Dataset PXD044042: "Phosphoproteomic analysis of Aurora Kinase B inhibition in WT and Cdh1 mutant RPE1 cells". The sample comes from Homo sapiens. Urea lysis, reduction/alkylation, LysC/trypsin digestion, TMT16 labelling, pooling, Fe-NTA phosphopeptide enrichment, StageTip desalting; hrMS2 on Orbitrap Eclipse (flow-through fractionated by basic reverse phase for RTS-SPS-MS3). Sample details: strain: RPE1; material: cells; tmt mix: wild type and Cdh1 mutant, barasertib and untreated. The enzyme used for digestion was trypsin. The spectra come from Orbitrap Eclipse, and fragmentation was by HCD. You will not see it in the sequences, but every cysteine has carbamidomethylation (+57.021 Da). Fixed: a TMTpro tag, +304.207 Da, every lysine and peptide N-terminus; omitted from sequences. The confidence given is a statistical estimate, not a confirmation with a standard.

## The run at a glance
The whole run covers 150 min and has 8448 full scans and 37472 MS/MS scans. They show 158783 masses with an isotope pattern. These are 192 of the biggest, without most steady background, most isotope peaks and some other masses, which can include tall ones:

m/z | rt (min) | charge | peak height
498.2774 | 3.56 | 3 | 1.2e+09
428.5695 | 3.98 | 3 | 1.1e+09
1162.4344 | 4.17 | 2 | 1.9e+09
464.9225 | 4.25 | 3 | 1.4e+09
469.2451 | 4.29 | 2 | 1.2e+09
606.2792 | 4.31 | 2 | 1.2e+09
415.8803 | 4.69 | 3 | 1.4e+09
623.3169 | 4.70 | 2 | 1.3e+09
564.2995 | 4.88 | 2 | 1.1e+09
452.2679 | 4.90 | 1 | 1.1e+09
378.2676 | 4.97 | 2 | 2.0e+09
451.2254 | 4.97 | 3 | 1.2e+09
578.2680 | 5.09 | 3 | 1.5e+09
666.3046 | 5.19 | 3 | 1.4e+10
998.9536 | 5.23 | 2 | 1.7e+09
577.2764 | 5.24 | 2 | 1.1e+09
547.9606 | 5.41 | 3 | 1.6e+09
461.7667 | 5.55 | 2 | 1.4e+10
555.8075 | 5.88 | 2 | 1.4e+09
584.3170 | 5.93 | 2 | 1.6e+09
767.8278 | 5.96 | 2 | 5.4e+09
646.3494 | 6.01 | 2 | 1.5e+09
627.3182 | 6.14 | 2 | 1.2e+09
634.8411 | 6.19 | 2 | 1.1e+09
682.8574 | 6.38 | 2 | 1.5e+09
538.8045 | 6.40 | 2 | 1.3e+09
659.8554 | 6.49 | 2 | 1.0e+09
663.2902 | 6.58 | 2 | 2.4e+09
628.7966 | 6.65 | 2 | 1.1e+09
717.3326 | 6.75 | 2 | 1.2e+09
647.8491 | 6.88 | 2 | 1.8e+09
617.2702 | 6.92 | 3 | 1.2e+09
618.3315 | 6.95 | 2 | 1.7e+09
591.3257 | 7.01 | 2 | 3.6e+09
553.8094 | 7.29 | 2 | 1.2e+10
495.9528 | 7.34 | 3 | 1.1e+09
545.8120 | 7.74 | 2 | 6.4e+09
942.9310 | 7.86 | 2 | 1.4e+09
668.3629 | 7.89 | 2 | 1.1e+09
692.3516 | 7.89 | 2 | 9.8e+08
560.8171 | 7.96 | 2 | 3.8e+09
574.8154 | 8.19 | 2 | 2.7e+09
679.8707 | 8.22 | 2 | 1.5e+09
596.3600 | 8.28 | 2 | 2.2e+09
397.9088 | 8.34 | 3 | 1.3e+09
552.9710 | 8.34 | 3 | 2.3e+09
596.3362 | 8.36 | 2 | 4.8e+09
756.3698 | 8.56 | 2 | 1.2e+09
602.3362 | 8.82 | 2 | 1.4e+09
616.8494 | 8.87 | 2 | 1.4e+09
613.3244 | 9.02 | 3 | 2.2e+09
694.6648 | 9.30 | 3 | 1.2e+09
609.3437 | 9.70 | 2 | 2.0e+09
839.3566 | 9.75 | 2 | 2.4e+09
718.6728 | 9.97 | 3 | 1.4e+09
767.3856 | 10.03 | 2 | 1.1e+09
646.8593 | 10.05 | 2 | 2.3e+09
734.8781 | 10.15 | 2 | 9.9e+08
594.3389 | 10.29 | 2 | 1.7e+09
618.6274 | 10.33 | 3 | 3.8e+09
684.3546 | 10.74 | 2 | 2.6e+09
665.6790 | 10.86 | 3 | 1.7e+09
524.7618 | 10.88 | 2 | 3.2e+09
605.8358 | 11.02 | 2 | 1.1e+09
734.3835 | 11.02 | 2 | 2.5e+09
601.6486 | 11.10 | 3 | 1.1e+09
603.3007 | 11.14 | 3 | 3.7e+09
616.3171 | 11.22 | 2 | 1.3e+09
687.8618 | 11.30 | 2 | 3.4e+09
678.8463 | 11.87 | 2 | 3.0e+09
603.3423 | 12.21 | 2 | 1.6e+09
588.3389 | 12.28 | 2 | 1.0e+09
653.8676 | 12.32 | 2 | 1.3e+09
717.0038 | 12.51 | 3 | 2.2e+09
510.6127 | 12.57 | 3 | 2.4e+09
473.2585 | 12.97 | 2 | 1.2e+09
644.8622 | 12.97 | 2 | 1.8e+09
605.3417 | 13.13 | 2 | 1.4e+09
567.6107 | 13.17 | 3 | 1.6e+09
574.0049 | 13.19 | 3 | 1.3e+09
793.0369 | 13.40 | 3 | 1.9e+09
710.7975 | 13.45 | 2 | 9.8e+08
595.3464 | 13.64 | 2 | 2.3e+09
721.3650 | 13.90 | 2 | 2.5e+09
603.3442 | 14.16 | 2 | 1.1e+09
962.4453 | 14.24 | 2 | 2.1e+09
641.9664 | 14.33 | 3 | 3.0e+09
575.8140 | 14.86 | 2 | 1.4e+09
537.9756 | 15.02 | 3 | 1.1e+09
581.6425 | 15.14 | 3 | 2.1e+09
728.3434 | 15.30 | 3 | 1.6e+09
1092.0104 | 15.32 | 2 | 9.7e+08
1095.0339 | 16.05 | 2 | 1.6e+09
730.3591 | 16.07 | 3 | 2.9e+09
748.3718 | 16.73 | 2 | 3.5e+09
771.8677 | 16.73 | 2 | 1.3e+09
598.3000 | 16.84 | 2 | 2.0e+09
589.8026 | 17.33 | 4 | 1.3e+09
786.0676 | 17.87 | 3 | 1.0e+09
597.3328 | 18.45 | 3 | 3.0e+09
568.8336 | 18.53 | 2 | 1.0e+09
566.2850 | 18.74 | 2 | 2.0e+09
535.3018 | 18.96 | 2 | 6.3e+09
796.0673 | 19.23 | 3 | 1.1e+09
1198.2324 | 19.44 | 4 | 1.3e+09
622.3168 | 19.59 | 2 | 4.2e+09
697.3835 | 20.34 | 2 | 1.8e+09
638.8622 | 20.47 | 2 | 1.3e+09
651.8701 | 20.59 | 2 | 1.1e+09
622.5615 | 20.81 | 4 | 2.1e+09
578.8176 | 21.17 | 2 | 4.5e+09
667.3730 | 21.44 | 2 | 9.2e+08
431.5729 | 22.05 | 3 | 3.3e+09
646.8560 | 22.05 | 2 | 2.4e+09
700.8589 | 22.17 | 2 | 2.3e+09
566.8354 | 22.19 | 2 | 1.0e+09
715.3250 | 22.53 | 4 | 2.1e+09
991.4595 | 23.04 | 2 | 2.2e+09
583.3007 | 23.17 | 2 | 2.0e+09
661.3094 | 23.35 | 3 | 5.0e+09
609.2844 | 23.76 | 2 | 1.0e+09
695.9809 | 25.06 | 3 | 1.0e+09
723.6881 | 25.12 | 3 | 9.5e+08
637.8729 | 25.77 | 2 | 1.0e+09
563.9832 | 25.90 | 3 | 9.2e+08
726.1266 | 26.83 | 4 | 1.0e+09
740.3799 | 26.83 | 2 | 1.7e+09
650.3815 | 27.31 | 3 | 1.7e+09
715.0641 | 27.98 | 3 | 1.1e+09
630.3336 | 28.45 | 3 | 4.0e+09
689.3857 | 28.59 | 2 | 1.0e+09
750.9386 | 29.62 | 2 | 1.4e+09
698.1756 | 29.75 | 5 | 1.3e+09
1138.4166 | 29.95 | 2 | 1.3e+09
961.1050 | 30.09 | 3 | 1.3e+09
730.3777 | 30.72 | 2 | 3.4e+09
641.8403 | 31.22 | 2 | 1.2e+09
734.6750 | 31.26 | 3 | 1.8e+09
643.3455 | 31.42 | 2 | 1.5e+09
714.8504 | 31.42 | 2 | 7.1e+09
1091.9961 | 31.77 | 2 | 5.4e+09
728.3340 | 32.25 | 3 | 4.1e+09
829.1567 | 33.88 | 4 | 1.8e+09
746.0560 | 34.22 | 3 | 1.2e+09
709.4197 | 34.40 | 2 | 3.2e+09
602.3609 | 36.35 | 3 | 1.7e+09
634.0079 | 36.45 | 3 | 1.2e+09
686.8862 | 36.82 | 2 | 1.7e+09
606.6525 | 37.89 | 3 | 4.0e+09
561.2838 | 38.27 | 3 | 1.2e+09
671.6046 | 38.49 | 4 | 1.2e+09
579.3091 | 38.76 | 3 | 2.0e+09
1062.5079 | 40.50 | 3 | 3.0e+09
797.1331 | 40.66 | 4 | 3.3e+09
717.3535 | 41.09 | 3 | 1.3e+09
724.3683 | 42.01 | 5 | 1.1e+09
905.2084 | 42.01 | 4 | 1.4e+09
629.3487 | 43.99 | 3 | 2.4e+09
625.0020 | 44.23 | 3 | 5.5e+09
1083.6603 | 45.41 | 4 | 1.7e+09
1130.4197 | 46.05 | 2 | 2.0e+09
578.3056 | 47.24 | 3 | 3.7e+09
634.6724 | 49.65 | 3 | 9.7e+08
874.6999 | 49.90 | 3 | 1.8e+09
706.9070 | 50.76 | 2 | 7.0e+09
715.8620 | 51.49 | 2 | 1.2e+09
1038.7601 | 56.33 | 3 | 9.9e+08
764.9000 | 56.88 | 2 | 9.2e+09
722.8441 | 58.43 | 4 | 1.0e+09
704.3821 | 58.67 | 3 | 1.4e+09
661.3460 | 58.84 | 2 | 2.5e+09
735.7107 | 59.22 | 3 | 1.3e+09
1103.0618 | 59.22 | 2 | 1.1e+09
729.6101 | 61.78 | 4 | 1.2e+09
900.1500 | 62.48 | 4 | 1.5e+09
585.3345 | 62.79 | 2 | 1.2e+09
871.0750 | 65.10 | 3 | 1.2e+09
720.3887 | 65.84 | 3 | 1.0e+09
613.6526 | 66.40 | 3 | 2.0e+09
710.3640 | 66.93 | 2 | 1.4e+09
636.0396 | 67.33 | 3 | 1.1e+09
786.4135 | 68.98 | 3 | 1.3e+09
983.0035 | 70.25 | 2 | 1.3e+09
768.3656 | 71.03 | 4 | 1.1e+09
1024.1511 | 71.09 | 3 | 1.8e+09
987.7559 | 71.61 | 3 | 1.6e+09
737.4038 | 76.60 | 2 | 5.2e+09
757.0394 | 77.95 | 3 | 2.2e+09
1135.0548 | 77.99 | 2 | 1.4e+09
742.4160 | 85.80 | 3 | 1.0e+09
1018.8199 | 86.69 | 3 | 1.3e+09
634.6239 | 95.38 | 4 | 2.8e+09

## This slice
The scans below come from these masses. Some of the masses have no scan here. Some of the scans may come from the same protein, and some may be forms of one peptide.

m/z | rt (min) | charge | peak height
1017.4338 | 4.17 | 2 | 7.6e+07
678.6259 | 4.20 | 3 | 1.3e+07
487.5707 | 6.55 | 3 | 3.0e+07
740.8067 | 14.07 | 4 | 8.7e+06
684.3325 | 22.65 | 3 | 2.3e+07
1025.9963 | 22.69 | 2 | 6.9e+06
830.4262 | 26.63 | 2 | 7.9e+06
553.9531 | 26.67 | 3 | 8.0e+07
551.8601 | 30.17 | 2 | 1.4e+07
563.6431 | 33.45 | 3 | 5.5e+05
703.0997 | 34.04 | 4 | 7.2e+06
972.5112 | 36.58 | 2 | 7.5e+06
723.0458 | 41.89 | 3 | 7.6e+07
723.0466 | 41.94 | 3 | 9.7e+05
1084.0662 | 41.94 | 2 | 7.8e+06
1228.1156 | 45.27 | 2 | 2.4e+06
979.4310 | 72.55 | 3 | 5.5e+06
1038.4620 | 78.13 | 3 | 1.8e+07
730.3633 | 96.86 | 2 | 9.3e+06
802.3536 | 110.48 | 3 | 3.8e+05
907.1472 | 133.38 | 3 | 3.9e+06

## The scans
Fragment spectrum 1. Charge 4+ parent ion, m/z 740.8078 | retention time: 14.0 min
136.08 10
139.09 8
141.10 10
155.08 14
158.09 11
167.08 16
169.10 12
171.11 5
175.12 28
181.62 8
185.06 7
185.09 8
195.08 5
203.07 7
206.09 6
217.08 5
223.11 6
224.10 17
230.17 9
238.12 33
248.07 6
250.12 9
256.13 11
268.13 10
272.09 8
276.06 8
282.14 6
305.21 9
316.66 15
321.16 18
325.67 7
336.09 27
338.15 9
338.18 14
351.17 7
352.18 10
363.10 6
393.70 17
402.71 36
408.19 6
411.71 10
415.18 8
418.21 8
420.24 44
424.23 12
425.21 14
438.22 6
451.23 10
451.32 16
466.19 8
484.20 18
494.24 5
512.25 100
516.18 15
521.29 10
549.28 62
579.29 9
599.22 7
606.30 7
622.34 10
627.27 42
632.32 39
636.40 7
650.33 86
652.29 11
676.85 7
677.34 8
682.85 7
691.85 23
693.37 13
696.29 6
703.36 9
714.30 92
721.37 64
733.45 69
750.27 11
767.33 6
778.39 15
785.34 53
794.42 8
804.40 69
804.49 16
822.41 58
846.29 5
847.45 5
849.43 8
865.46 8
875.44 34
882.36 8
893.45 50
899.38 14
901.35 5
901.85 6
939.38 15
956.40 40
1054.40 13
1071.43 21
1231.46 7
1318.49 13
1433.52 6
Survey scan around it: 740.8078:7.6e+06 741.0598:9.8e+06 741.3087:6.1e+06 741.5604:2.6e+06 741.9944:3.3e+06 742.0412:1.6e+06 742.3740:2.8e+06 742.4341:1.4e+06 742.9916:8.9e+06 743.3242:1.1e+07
Likeliest peptide: DETATAPAS(ph)PTTDSCDGNASDSSYR
Chance of being right: 90%
From: FYVE, RhoGEF and PH domain-containing protein 4 (FGD4, Q96M96)
Interpreted peaks:
512.25  y4
714.30  y6
650.33  b3
804.40  b5-H2O
721.37  b4
549.28  b2
822.41  b5
785.34  y7
893.45  b6
420.24  b1
627.27  y5
956.40  y9
632.32  b3-H2O
875.44  b6-H2O
175.12  y1
336.09  int PAS(ph)
1071.43  y10
321.16  y2-NH3
939.38  y9-NH3
425.21  y3
338.18  y2
899.38  y8
1318.49  y12
1054.40  y10-NH3
693.37  a4
169.10  int AP
158.09  y1-NH3
521.29  a2
136.08  imm Y
141.10  int AP-CO
622.34  a3
703.36  b4-H2O
305.21  whole tag
865.46  a6
415.18  int PTTD
794.42  a5
276.06  int CD
882.36  y8-NH3
203.07  int DS
1231.46  y11
185.06  int DS-H2O
901.85  y17-H3PO4(2+) 13C
363.10  int DSC
1433.52  y13
767.33  y7-H2O
696.29  y6-H2O
408.19  y3-NH3
248.07  int SC
494.24  y4-H2O
217.08  int TD
901.35  y17-H3PO4(2+)

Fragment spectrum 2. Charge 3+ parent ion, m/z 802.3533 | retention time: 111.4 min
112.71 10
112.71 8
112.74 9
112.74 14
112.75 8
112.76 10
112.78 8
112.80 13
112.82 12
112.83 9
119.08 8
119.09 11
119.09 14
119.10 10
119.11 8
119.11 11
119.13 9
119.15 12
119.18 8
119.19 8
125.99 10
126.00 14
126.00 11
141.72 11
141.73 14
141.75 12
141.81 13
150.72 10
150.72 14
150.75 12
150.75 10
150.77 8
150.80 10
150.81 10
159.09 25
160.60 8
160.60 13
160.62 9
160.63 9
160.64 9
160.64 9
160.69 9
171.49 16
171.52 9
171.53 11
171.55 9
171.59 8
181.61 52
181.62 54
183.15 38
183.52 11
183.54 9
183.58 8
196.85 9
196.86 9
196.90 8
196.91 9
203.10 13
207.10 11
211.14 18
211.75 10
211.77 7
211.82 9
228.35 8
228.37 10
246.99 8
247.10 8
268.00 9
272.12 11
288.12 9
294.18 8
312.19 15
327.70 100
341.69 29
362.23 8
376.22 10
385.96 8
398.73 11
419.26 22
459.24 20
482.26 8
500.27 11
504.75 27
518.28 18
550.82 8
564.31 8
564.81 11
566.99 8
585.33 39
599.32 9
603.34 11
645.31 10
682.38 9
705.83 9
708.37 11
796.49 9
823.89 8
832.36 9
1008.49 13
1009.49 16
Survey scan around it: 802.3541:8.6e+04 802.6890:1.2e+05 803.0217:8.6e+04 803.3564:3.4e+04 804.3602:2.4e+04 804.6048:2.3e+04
Likeliest peptide: no peptide assigned

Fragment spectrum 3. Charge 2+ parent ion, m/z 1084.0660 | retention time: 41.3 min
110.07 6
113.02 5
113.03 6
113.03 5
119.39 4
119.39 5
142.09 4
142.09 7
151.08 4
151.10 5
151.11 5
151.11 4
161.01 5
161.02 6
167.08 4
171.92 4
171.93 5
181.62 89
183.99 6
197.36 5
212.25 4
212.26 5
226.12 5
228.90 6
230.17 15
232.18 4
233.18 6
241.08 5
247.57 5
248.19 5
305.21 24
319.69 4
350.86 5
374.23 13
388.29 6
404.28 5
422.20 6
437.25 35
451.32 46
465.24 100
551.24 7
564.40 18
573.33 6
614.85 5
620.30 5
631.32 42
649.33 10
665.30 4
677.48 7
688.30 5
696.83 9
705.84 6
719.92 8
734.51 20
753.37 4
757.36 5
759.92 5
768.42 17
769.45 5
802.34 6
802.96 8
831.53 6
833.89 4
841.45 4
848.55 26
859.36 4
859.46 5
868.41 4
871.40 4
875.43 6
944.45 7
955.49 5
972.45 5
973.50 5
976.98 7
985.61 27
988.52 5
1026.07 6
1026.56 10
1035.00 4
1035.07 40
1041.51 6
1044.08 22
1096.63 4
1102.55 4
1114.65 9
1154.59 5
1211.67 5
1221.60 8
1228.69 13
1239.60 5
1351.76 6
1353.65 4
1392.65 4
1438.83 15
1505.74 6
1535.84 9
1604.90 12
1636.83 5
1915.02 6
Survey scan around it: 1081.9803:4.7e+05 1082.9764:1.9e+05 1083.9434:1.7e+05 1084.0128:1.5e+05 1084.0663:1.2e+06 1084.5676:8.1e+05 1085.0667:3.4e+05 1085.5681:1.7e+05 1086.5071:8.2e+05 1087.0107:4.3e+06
Likeliest peptide: CPS(ph)PINEHNGLIK
Chance of being right: 99%
From: Fibronectin type-III domain-containing protein 3A (FNDC3A, Q9Y2H6)
Interpreted peaks:
465.24  b1
451.32  y1
631.32  b3-H3PO4
1035.07  p-H3PO4(2+)
437.25  a1
985.61  y6
848.55  y5
305.21  whole tag
734.51  y4
564.40  y2
1438.83  y10
1228.69  y8
1604.90  y12-H3PO4
1114.65  y7
696.83  b10-H3PO4(2+)
802.96  y12-H3PO4(2+)
719.92  y10(2+)
1221.60  b8-H3PO4
677.48  y3
1505.74  b11-H3PO4
831.53  y5-NH3
110.07  imm H
614.85  y8(2+)
955.49  b6-H3PO4
1211.67  y8-NH3
753.37  b11-H3PO4(2+)
1096.63  y7-H2O
1392.65  b10-H3PO4
841.45  b5-H3PO4

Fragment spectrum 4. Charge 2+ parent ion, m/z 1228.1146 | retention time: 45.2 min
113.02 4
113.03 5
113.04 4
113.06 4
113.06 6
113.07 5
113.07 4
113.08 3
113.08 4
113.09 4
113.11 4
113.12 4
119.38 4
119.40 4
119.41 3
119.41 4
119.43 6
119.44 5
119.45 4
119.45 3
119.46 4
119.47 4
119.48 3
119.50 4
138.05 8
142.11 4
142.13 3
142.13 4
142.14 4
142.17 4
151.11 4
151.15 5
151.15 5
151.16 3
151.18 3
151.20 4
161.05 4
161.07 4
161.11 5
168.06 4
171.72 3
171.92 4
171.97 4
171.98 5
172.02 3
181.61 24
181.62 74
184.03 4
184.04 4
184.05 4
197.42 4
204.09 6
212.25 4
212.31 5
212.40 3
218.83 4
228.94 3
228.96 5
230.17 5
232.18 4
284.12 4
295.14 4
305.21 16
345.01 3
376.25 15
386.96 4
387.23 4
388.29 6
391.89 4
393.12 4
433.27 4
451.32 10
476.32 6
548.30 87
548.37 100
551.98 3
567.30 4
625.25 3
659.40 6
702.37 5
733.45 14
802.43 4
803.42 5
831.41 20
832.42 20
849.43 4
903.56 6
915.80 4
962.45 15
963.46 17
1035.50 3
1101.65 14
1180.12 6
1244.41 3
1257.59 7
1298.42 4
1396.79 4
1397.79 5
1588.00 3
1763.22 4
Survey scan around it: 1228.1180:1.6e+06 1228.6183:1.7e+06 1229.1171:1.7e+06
Likeliest peptide: AGDPGEMPQS(ph)PTGLGQPK
Chance of being right: 99%
From: Bromodomain adjacent to zinc finger domain protein 2A (BAZ2A, Q9UIF9)
Interpreted peaks:
548.37  y2
548.30  b3
832.42  b6 13C
831.41  b6
963.46  b7 13C
305.21  whole tag
962.45  b7
376.25  b1
1101.65  y8
733.45  y4
451.32  y1
659.40  y3-NH3
903.56  y6
803.42  a6
702.37  b5
433.27  b2
393.12  int PQS(ph)
284.12  int PGE

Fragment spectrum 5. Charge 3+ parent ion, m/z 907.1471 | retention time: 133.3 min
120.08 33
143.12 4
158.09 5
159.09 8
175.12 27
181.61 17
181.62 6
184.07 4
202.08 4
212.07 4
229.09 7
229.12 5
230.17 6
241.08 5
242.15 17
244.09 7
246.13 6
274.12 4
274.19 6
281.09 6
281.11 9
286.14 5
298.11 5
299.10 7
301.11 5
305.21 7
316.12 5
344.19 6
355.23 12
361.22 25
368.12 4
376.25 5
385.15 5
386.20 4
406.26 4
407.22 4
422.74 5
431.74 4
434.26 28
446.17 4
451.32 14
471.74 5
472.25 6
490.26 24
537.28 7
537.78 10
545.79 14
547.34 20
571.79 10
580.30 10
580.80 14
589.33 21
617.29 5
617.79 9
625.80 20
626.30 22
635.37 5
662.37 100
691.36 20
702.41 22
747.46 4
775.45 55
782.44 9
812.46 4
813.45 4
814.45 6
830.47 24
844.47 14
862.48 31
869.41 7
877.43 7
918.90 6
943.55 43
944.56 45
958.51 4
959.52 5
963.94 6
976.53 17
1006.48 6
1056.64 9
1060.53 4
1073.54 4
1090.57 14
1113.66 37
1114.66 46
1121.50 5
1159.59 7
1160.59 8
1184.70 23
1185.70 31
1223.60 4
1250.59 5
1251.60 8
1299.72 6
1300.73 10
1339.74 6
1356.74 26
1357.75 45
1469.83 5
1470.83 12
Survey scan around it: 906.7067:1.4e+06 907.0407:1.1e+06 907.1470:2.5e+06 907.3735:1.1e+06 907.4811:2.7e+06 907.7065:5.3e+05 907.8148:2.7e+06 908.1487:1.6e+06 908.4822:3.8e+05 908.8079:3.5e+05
Likeliest peptide: ELDLSNNCLGDAGILQLVESVR
Chance of being right: 99%
From: Ribonuclease inhibitor (RNH1, P13489)
Interpreted peaks:
662.37  b3
775.45  b4
1114.66  y10 13C
944.56  y8 13C
943.55  y8
1113.66  y10
1185.70  y11 13C
862.48  b5
434.26  b1
175.12  y1
1356.74  y13
361.22  y3
830.47  y7
490.26  y4
1184.70  y11
702.41  y6
589.33  y5
547.34  b2
242.15  int LQ
976.53  b6
1090.57  b7
844.47  b5-H2O
355.23  int ILQ
1300.73  y12 13C
1056.64  y9
229.09  int NN
244.09  int GDA
305.21  whole tag
274.19  y2
246.13  int CL-CO
472.25  y4-H2O
1299.72  y12
344.19  y3-NH3
1250.59  b8
158.09  y1-NH3
286.14  int LGD
1469.83  y14
229.12  int LD
298.11  int SNN-H2O
316.12  int SNN
301.11  int GDAG
747.46  a4
1073.54  b7-NH3
813.45  y7-NH3
202.08  int SN
184.07  int SN-H2O
274.12  int CL
446.17  int CLGD
407.22  y7-NH3(2+)
958.51  b6-H2O
812.46  y7-H2O
406.26  a1

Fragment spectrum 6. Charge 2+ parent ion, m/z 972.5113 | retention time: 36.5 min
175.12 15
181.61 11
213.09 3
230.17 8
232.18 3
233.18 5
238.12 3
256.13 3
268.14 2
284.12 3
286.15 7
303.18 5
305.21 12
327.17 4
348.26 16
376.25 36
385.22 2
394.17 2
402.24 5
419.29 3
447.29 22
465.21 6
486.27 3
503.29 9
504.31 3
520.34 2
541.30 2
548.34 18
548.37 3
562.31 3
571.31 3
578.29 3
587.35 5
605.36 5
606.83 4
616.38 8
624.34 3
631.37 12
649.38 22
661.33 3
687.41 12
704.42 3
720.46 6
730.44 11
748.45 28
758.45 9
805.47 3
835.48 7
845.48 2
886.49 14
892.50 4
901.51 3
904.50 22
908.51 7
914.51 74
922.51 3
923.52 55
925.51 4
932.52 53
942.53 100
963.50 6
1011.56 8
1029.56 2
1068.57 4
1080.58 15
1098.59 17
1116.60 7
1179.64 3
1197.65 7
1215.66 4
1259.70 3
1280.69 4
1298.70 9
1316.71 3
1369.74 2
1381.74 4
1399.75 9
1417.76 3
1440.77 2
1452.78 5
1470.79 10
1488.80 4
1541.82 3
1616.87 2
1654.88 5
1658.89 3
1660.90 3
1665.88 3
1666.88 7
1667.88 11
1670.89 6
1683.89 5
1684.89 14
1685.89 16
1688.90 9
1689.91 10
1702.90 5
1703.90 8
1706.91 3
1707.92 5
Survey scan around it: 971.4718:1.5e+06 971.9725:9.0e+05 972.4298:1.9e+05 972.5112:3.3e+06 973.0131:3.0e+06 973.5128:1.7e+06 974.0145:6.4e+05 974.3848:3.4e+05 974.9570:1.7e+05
Likeliest peptide: AASAS(ph)Q(deam)QLSVITVQR
Chance of being right: 40%
Other contenders: AASAS(ph)QQ(deam)LSVITVQR (prob. 40%)
From: Sodium channel and clathrin linker 1 (SCLT1, Q96NL6), if the peptide is right
Interpreted peaks (best match):
923.52  p-H3PO4(2+)
376.25  b1
447.29  b2
348.26  a1
175.12  y1
305.21  whole tag
1470.79  y14-H3PO4
503.29  y4
1399.75  y13-H3PO4
616.38  y5
286.15  y2-NH3
963.50  p-H2O(2+)
303.18  y2
402.24  y3
587.35  b4-H2O
605.36  b4
486.27  y4-NH3
419.29  a2
661.33  y11-H2O(2+)
385.22  y3-NH3

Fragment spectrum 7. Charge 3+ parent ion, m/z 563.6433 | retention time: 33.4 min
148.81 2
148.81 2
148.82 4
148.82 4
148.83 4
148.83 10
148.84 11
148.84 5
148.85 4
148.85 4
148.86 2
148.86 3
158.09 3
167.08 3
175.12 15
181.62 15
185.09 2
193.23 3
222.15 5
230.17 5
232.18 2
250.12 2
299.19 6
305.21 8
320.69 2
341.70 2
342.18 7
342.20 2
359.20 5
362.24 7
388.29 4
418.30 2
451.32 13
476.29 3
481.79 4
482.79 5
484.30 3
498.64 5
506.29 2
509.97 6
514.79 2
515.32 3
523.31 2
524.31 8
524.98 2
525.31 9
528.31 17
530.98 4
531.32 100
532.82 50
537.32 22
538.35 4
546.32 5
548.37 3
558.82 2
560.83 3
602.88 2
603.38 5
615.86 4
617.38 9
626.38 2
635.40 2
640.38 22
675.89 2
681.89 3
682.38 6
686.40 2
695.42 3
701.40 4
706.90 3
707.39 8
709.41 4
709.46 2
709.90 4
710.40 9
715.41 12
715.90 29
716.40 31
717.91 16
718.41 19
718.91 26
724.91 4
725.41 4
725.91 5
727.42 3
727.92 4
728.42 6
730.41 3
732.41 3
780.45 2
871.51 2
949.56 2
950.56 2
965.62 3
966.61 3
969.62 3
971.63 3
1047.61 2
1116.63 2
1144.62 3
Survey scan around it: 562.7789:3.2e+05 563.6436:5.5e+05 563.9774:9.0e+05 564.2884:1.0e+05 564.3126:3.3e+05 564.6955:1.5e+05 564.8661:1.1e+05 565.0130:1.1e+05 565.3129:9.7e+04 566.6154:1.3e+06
Likeliest peptide: GPS(ph)PGLRPALPSR
Chance of being right: 90%
From: Polycystin-1 (PKD1, P98161)
Interpreted peaks:
640.38  y6
528.31  b3-H3PO4
175.12  y1
525.31  y5-H2O
305.21  whole tag
342.18  y3-NH3
362.24  b1
682.38  b5-H3PO4
359.20  y3
530.98  p-H3PO4(3+)
158.09  y1-NH3
476.29  b7-H3PO4(2+)
320.69  y6(2+)
523.31  y10-H2O(2+)
949.56  y9-NH3

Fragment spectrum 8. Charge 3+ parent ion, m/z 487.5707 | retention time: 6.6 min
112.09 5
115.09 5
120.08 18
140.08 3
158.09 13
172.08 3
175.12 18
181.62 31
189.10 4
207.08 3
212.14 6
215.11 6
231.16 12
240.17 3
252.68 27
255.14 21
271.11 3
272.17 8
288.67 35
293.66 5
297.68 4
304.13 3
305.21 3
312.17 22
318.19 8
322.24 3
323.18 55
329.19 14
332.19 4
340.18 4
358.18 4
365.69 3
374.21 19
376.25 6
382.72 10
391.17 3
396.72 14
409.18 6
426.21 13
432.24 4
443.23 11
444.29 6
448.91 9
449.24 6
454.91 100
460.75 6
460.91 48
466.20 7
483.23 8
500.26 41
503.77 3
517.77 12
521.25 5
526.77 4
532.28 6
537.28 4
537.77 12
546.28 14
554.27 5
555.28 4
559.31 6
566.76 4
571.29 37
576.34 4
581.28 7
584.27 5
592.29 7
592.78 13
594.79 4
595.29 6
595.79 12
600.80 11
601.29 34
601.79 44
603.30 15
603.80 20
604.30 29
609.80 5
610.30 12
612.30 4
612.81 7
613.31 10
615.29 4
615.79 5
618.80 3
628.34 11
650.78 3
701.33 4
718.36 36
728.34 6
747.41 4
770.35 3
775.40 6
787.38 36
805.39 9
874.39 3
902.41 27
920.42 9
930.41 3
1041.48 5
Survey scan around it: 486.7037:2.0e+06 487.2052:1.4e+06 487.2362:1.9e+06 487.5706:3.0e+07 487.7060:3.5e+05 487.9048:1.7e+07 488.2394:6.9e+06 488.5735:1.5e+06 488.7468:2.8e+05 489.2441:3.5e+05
Likeliest peptide: RDS(ph)FAGNGPR
Chance of being right: 99%
From: Tumor necrosis factor receptor superfamily member 11A (TNFRSF11A, Q9Y6Q6)
Interpreted peaks:
454.91  p-H3PO4(3+)
323.18  b3-H3PO4(2+)
500.26  y5
571.29  y6
718.36  y7
787.38  y8-H3PO4
288.67  b2(2+)
902.41  y9-H3PO4
312.17  y3-NH3
255.14  y2-NH3
175.12  y1
120.08  imm F
546.28  b8-H3PO4(2+)
329.19  y3
396.72  b4-H3PO4(2+)
426.21  y4-NH3
158.09  y1-NH3
517.77  b7-H3PO4(2+)
231.16  b1(2+)
443.23  y4
483.23  y5-NH3
272.17  y2
460.75  b6-H3PO4(2+)
559.31  b2-NH3
112.09  imm R-NH3
554.27  y6-NH3
432.24  b5-H3PO4(2+)
566.76  b7(2+)
701.33  y7-NH3
576.34  b2
305.21  whole tag

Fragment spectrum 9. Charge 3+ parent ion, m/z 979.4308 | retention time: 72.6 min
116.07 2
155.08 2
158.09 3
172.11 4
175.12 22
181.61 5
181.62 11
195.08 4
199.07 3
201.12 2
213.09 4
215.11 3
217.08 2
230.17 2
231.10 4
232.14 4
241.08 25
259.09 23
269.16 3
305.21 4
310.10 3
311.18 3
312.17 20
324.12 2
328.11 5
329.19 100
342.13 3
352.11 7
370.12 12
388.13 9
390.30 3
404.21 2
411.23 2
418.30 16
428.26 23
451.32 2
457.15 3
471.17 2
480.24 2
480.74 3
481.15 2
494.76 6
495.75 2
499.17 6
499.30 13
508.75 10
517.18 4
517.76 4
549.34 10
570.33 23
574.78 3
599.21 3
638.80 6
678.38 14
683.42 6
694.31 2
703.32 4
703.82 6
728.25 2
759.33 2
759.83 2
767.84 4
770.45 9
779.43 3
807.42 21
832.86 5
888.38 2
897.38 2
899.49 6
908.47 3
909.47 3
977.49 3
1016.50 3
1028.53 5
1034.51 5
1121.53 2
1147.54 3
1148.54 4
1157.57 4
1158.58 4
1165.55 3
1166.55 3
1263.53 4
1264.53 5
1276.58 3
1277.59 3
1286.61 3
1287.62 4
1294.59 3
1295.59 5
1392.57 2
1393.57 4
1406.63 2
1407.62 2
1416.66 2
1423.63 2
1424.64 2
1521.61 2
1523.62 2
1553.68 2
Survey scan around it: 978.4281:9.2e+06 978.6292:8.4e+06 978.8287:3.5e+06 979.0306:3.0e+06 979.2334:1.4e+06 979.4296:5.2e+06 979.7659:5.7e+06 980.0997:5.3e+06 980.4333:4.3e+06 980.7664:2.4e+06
Likeliest peptide: IMEETS(ph)GMEEEEEEESIAAVPGR
Chance of being right: 95%
From: Bromodomain adjacent to zinc finger domain protein 2A (BAZ2A, Q9UIF9)
Interpreted peaks:
329.19  y3
241.08  int EE-H2O
428.26  y4
570.33  y6
259.09  int EE
175.12  y1
807.42  b4
312.17  y3-NH3
418.30  b1
678.38  b3
499.30  y5
370.12  int EEE-H2O
549.34  b2
770.45  y8
388.13  int EEE
899.49  y9
683.42  y7
1034.51  b7-H3PO4
1028.53  y10
1264.53  b8 13C
1263.53  b8
231.10  int ET
517.18  int EEEE
213.09  int ET-H2O
1287.62  y12 13C
1157.57  y11
1158.58  y11 13C
232.14  y2
305.21  whole tag
977.49  b6-H3PO4
390.30  a1
909.47  b5 13C
908.47  b5
158.09  y1-NH3
1294.59  b9-H3PO4
1166.55  b8-H3PO4 13C
779.43  a4
215.11  y2-NH3
1165.55  b8-H3PO4
311.18  y3-H2O
1286.61  y12
199.07  int ES-H2O
155.08  int PG
1424.64  b10-H3PO4 13C
201.12  int SI
1392.57  b9
1521.61  b10
217.08  int ES
411.23  y4-NH3
1423.63  b10-H3PO4

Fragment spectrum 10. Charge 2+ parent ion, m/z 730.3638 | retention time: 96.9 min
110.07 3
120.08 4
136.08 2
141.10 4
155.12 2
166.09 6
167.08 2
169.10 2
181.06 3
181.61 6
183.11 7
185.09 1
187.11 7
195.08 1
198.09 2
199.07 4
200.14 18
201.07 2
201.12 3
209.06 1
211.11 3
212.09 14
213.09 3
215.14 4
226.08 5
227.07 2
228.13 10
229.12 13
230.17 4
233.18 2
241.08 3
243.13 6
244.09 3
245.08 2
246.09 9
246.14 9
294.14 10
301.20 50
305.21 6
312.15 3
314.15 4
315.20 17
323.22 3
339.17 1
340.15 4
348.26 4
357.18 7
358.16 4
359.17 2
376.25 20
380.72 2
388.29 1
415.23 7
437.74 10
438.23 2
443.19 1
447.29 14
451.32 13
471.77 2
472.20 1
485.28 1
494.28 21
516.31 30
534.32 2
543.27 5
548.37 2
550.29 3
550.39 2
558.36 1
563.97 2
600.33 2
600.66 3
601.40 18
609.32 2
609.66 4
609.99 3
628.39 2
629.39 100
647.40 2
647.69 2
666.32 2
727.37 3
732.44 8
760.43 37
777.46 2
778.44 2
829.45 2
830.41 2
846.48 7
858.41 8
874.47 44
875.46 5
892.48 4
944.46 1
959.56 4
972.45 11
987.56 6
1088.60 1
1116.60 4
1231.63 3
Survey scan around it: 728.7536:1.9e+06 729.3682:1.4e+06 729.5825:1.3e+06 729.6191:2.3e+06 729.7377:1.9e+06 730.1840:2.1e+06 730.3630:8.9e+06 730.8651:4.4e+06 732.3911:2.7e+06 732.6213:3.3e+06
Likeliest peptide: AAS(ph)LMNLENI
Chance of being right: 99%
From: Sodium channel and clathrin linker 1 (SCLT1, Q96NL6)
Interpreted peaks:
629.39  b4-H3PO4
874.47  b6-H3PO4
760.43  b5-H3PO4
516.31  b3-H3PO4
376.25  b1
447.29  b2
229.12  y2-NH3
972.45  b6
228.13  y2-H2O
246.14  y2
246.09  int MN
858.41  b5
357.18  y3-H2O
987.56  b7-H3PO4
305.21  whole tag
243.13  int LE
226.08  int EN-H2O
348.26  a1
358.16  y3-NH3
1116.60  b8-H3PO4
215.14  int LE-CO
727.37  b4
244.09  int EN
830.41  a5
359.17  int LMN
944.46  a6

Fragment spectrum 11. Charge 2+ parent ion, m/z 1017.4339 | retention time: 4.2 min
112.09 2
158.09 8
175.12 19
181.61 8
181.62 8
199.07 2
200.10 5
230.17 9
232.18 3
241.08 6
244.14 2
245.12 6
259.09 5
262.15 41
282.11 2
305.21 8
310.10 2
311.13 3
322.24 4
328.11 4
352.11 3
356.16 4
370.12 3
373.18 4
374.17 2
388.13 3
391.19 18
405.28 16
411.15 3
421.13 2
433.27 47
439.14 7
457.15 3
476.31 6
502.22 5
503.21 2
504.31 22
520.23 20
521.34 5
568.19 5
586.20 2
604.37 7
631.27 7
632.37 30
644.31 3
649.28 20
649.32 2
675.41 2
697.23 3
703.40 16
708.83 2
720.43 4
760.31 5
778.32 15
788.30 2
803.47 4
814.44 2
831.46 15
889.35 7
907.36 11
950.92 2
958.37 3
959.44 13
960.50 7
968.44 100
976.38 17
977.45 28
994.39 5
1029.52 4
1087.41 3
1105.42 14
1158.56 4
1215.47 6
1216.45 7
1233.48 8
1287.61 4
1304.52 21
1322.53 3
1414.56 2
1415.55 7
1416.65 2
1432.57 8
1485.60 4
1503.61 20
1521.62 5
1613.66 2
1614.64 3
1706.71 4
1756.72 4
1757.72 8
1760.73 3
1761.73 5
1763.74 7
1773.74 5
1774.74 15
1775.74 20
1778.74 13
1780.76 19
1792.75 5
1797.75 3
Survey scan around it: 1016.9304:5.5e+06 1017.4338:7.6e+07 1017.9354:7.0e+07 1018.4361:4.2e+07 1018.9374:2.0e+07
Likeliest peptide: QAQAQES(ph)EEEEESR
Chance of being right: 99%
From: DnaJ homolog subfamily C member 17 (DNAJC17, Q9NVM6)
Interpreted peaks:
968.44  p-H3PO4(2+)
433.27  b1
262.15  y2
632.37  b3
504.31  b2
1304.52  y11-H3PO4
649.28  y5
520.23  y4
1503.61  y13-H3PO4
175.12  y1
391.19  y3
976.38  y8-H3PO4
703.40  b4
405.28  a1
831.46  b5
778.32  y6
1105.42  y9-H3PO4
907.36  y7
305.21  whole tag
1432.57  y12-H3PO4
1233.48  y10-H3PO4
158.09  y1-NH3
960.50  b6
604.37  a3
631.27  y5-H2O
889.35  y7-H2O
241.08  int EE-H2O
245.12  y2-NH3
476.31  a2
502.22  y4-H2O
760.31  y6-H2O
259.09  int EE
200.10  int AQ
1158.56  b8-H3PO4
373.18  y3-H2O
1287.61  b9-H3PO4
1029.52  b7-H3PO4
803.47  a5
370.12  int EEE-H2O
388.13  int EEE
814.44  b5-NH3
675.41  a4
1416.65  b10-H3PO4
244.14  y2-H2O
503.21  y4-NH3
112.09  imm R-NH3
374.17  y3-NH3

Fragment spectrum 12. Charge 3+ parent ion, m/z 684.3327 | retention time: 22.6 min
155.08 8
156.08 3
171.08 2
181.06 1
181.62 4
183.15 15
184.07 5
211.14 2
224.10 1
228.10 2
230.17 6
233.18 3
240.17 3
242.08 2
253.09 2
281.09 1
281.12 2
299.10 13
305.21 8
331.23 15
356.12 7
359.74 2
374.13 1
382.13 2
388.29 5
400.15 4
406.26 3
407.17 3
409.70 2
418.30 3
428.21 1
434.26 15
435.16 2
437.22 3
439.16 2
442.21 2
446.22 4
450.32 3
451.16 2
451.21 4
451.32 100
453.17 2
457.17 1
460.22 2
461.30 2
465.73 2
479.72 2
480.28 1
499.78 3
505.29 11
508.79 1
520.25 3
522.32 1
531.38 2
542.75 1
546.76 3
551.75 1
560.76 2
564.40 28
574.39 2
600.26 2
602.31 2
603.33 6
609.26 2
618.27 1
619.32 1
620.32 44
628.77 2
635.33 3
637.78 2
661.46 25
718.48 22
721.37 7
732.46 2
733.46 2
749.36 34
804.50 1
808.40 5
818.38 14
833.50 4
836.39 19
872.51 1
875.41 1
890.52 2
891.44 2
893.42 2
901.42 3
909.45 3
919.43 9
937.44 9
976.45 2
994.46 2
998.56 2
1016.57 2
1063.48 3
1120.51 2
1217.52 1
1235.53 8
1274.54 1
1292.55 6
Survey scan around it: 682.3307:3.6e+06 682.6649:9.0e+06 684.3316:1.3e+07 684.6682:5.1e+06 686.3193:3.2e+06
Likeliest peptide: EADESTGS(ph)GDGPIK
Chance of being right: 99%
From: Calmegin (CLGN, O14967)
Interpreted peaks:
451.32  y1
620.32  b3
749.36  b4
564.40  y2
661.46  y3
718.48  y4
836.39  b5
434.26  b1
331.23  y3(2+)
183.15  int PI-CO
818.38  b5-H2O
505.29  b2
919.43  b6-H2O
937.44  b6
1235.53  b10-H3PO4
155.08  int GP
305.21  whole tag
721.37  a4
1292.55  b11-H3PO4
808.40  a5
833.50  y5
909.45  a6
1063.48  b8-H3PO4
406.26  a1
359.74  y4(2+)
890.52  y6
1120.51  b9-H3PO4
211.14  int PI
1016.57  y8-H3PO4
602.31  b3-H2O
976.45  b7-H2O
994.46  b7
508.79  y8-H3PO4(2+)
872.51  y6-H2O
480.28  y7-H3PO4(2+)

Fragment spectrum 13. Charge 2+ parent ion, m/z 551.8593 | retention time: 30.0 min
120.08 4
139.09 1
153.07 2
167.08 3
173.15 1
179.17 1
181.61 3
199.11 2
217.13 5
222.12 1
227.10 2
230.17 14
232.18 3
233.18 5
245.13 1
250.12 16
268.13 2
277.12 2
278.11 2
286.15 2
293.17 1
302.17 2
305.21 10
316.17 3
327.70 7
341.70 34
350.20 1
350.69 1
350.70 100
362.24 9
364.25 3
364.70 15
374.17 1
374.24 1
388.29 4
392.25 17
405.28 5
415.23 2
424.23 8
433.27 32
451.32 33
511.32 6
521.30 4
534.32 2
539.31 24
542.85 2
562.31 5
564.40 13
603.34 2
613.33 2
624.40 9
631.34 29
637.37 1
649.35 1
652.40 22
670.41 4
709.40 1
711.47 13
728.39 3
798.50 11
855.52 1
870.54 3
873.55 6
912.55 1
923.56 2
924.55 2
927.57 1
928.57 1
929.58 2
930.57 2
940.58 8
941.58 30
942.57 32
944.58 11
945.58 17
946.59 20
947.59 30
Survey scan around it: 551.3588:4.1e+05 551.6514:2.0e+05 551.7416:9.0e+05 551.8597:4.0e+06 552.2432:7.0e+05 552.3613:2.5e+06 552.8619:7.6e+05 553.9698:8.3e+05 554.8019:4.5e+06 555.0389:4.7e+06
Likeliest peptide: no peptide assigned

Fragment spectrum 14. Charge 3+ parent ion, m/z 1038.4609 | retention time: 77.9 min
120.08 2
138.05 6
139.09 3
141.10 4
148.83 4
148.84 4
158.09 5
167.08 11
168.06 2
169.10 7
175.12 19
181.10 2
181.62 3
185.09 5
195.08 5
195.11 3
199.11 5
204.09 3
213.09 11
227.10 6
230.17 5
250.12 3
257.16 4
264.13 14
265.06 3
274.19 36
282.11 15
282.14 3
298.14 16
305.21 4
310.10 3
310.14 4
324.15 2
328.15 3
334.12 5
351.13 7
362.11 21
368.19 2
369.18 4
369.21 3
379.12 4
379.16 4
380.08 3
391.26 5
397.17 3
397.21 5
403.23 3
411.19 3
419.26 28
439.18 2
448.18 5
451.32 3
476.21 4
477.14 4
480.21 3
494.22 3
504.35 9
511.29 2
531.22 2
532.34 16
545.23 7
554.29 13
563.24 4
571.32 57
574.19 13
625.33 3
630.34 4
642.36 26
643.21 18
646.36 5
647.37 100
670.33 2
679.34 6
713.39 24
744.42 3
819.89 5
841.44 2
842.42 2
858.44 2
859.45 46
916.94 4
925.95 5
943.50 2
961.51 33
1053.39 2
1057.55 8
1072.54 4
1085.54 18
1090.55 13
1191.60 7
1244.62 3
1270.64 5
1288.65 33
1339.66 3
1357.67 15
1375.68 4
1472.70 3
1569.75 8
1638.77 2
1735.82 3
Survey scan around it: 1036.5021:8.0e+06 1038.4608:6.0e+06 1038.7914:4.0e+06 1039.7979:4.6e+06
Likeliest peptide: NLDPDPEPPS(ph)PDS(ph)PTETFAAPAEVR
Chance of being right: 99%
From: Spindlin interactor and repressor of chromatin-binding protein (SPINDOC, Q9BUA3)
Interpreted peaks:
647.37  b3
571.32  y5
859.45  b5
274.19  y2
961.51  y9
1288.65  y12
419.26  b1
642.36  y6
713.39  y7
362.11  int PPS(ph)
175.12  y1
1085.54  b7
298.14  int PAE
532.34  b2
1357.67  y13-H3PO4
574.19  int PPS(ph)PD
554.29  y5-NH3
1090.55  y10
213.09  int DP
504.35  a2
1057.55  a7
1569.75  y15-H3PO4
1191.60  y11
169.10  int AP
227.10  int PE
679.34  y13-H3PO4(2+)
397.21  int PAEV
158.09  y1-NH3
1270.64  y12-H2O
199.11  int PT
185.09  int DP-CO
391.26  a1
369.18  int APAE
630.34  b3-NH3
1072.54  y10-H2O
305.21  whole tag
257.16  y2-NH3
141.10  int AP-CO
310.14  int PDP
477.14  int PS(ph)PD
1472.70  y14-H3PO4
625.33  y6-NH3
265.06  int PS(ph)
744.42  b4
195.11  int PP
328.15  int PTE
380.08  int S(ph)PD
403.23  y3
943.50  y9-H2O
841.44  b5-H2O
181.10  int PT-H2O
324.15  int PEP
439.18  int PDPE
842.42  b5-NH3
120.08  imm F

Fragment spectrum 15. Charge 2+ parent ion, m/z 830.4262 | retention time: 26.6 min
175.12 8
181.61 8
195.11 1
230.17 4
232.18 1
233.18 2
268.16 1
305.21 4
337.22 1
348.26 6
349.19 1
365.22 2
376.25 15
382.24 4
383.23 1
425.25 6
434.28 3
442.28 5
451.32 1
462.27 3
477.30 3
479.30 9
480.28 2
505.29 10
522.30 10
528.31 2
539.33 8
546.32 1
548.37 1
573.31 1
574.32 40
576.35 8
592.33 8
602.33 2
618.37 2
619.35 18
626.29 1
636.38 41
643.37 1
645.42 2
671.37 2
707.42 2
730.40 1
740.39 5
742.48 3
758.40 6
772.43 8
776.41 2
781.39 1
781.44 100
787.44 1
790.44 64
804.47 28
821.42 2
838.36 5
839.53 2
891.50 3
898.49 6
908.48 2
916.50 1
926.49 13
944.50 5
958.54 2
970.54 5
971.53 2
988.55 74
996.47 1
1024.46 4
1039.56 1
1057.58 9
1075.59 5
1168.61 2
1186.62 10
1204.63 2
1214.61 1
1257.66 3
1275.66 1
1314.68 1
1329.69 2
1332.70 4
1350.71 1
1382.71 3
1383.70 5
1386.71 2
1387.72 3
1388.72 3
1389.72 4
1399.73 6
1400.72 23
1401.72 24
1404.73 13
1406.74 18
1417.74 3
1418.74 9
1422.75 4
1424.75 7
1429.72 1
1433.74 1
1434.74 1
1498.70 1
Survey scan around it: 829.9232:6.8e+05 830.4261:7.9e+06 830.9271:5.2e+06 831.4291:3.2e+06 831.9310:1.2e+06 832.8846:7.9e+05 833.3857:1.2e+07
Likeliest peptide: AES(ph)PSPAPPPGLR
Chance of being right: 99%
From: Spindlin interactor and repressor of chromatin-binding protein (SPINDOC, Q9BUA3)
Interpreted peaks:
781.44  p-H3PO4(2+)
988.55  y10
636.38  y6
574.32  b3-H3PO4
804.47  y8
619.35  y6-NH3
376.25  b1
926.49  b7-H3PO4
505.29  b2
522.30  y5-NH3
1186.62  y12-H3PO4
1057.58  y11-H3PO4
175.12  y1
539.33  y5
425.25  y4-NH3
758.40  b5-H3PO4
348.26  a1
442.28  y4
838.36  b5-H2O
970.54  y10-H2O
305.21  whole tag
1024.46  b7
477.30  a2
891.50  y9
462.27  int PPPGL
707.42  y7
821.42  p-H2O(2+)
971.53  y10-NH3
365.22  int PPGL
671.37  b4-H3PO4
787.44  y8-NH3
349.19  int PPPG
996.47  a7
195.11  int PP
268.16  int PGL

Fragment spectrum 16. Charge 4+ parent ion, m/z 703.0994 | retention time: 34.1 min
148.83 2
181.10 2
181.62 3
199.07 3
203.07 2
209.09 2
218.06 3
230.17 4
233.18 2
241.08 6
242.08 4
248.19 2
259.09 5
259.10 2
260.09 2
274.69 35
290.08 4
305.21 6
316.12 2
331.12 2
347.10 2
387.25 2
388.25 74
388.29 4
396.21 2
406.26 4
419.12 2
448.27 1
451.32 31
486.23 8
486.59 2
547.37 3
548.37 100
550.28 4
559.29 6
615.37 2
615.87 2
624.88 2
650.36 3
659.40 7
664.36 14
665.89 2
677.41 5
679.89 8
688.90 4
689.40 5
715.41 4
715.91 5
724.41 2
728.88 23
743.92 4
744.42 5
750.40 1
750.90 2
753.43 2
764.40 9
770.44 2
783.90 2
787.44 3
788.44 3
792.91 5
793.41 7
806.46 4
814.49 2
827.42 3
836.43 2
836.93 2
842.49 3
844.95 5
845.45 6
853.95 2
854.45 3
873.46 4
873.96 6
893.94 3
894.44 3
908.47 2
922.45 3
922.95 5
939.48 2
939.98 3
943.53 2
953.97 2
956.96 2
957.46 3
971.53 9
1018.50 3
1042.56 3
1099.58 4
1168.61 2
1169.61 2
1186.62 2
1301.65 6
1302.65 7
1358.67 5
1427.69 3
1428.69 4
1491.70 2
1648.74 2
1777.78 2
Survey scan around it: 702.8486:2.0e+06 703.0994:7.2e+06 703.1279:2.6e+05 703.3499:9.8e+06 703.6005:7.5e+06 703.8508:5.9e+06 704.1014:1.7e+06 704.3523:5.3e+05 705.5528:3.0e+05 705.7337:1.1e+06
Likeliest peptide: T(ph)PPPRPSPLEAGSDGCEEPK
Chance of being right: 65%
Other contenders: TPPPRPS(ph)PLEAGSDGCEEPK (prob. 35%)
From: Spindlin interactor and repressor of chromatin-binding protein (SPINDOC, Q9BUA3)
Interpreted peaks (best match):
548.37  y2
274.69  y2(2+)
451.32  y1
728.88  b10(2+)
664.36  b9(2+)
764.40  b11(2+)
486.23  b1
679.89  b10-H3PO4(2+)
793.41  b12(2+) 13C
659.40  y3-H2O
305.21  whole tag
845.45  b14-H3PO4(2+) 13C
559.29  b7(2+)
241.08  int EE-H2O
873.96  b15-H3PO4(2+) 13C
792.91  b12(2+)
844.95  b14-H3PO4(2+)
744.42  b12-H3PO4(2+) 13C
259.09  int EE
715.91  b11-H3PO4(2+) 13C
677.41  y3
922.95  b15(2+) 13C
806.46  y4
242.08  int GSD-H2O
290.08  int CE
715.41  b11-H3PO4(2+)
873.46  b15-H3PO4(2+)
743.92  b12-H3PO4(2+)
550.28  b7-H2O(2+)
894.44  b14(2+) 13C
827.42  b13-H2O(2+)
922.45  b15(2+)
788.44  y4-H2O
218.06  int GC
893.94  b14(2+)
787.44  b13-H3PO4(2+)
615.87  b9-H3PO4(2+) 13C
419.12  int CEE
615.37  b9-H3PO4(2+)
260.09  int GSD
203.07  int SD
331.12  int AGSD
783.90  b12-H2O(2+)
347.10  int GCE
448.27  int PPPR

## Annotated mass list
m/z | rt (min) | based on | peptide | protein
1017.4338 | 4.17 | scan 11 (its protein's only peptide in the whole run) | QAQAQES(ph)EEEEESR | DNAJC17 (rests on one peptide)
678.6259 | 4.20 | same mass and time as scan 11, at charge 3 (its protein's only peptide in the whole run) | QAQAQES(ph)EEEEESR | DNAJC17 (rests on one peptide)
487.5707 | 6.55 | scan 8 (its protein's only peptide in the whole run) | RDS(ph)FAGNGPR | TNFRSF11A (rests on one peptide)
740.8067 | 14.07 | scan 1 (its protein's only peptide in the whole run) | DETATAPAS(ph)PTTDSCDGNASDSSYR | FGD4 (rests on one peptide)
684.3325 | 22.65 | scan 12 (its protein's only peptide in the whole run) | EADESTGS(ph)GDGPIK | CLGN (rests on one peptide)
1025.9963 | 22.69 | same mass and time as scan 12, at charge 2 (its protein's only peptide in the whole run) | EADESTGS(ph)GDGPIK | CLGN (rests on one peptide)
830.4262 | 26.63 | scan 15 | AES(ph)PSPAPPPGLR | SPINDOC
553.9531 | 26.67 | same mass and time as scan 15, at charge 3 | AES(ph)PSPAPPPGLR | SPINDOC
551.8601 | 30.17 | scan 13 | unknown | -
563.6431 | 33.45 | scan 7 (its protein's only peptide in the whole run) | GPS(ph)PGLRPALPSR | PKD1 (rests on one peptide)
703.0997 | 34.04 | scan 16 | T(ph)PPPRPSPLEAGSDGCEEPK (site uncertain) | SPINDOC
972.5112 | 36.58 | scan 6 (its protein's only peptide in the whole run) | AASAS(ph)Q(deam)QLSVITVQR (only a guess) | SCLT1, if the peptide is right (rests on one peptide)
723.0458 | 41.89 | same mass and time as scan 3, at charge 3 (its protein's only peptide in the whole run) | CPS(ph)PINEHNGLIK | FNDC3A (rests on one peptide)
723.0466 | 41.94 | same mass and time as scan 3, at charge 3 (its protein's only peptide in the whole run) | CPS(ph)PINEHNGLIK | FNDC3A (rests on one peptide)
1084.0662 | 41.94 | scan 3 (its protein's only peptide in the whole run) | CPS(ph)PINEHNGLIK | FNDC3A (rests on one peptide)
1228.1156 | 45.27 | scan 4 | AGDPGEMPQS(ph)PTGLGQPK | BAZ2A
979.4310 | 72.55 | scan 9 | IMEETS(ph)GMEEEEEEESIAAVPGR | BAZ2A
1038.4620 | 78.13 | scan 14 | NLDPDPEPPS(ph)PDS(ph)PTETFAAPAEVR | SPINDOC
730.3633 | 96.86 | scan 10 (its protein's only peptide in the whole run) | AAS(ph)LMNLENI | SCLT1 (rests on one peptide)
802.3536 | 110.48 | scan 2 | unknown | -
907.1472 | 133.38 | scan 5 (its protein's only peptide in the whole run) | ELDLSNNCLGDAGILQLVESVR | RNH1 (rests on one peptide)

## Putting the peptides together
- Scans 4 and 9: 2 peptides of Bromodomain adjacent to zinc finger domain protein 2A (BAZ2A, Q9UIF9). These scans cover residues 1046-1068 and 1388-1405 of its 1905 residues.
- Scans 14, 15 and 16: 3 peptides of Spindlin interactor and repressor of chromatin-binding protein (SPINDOC, Q9BUA3). These scans cover residues 49-68, 239-263 and 306-318 of its 381 residues.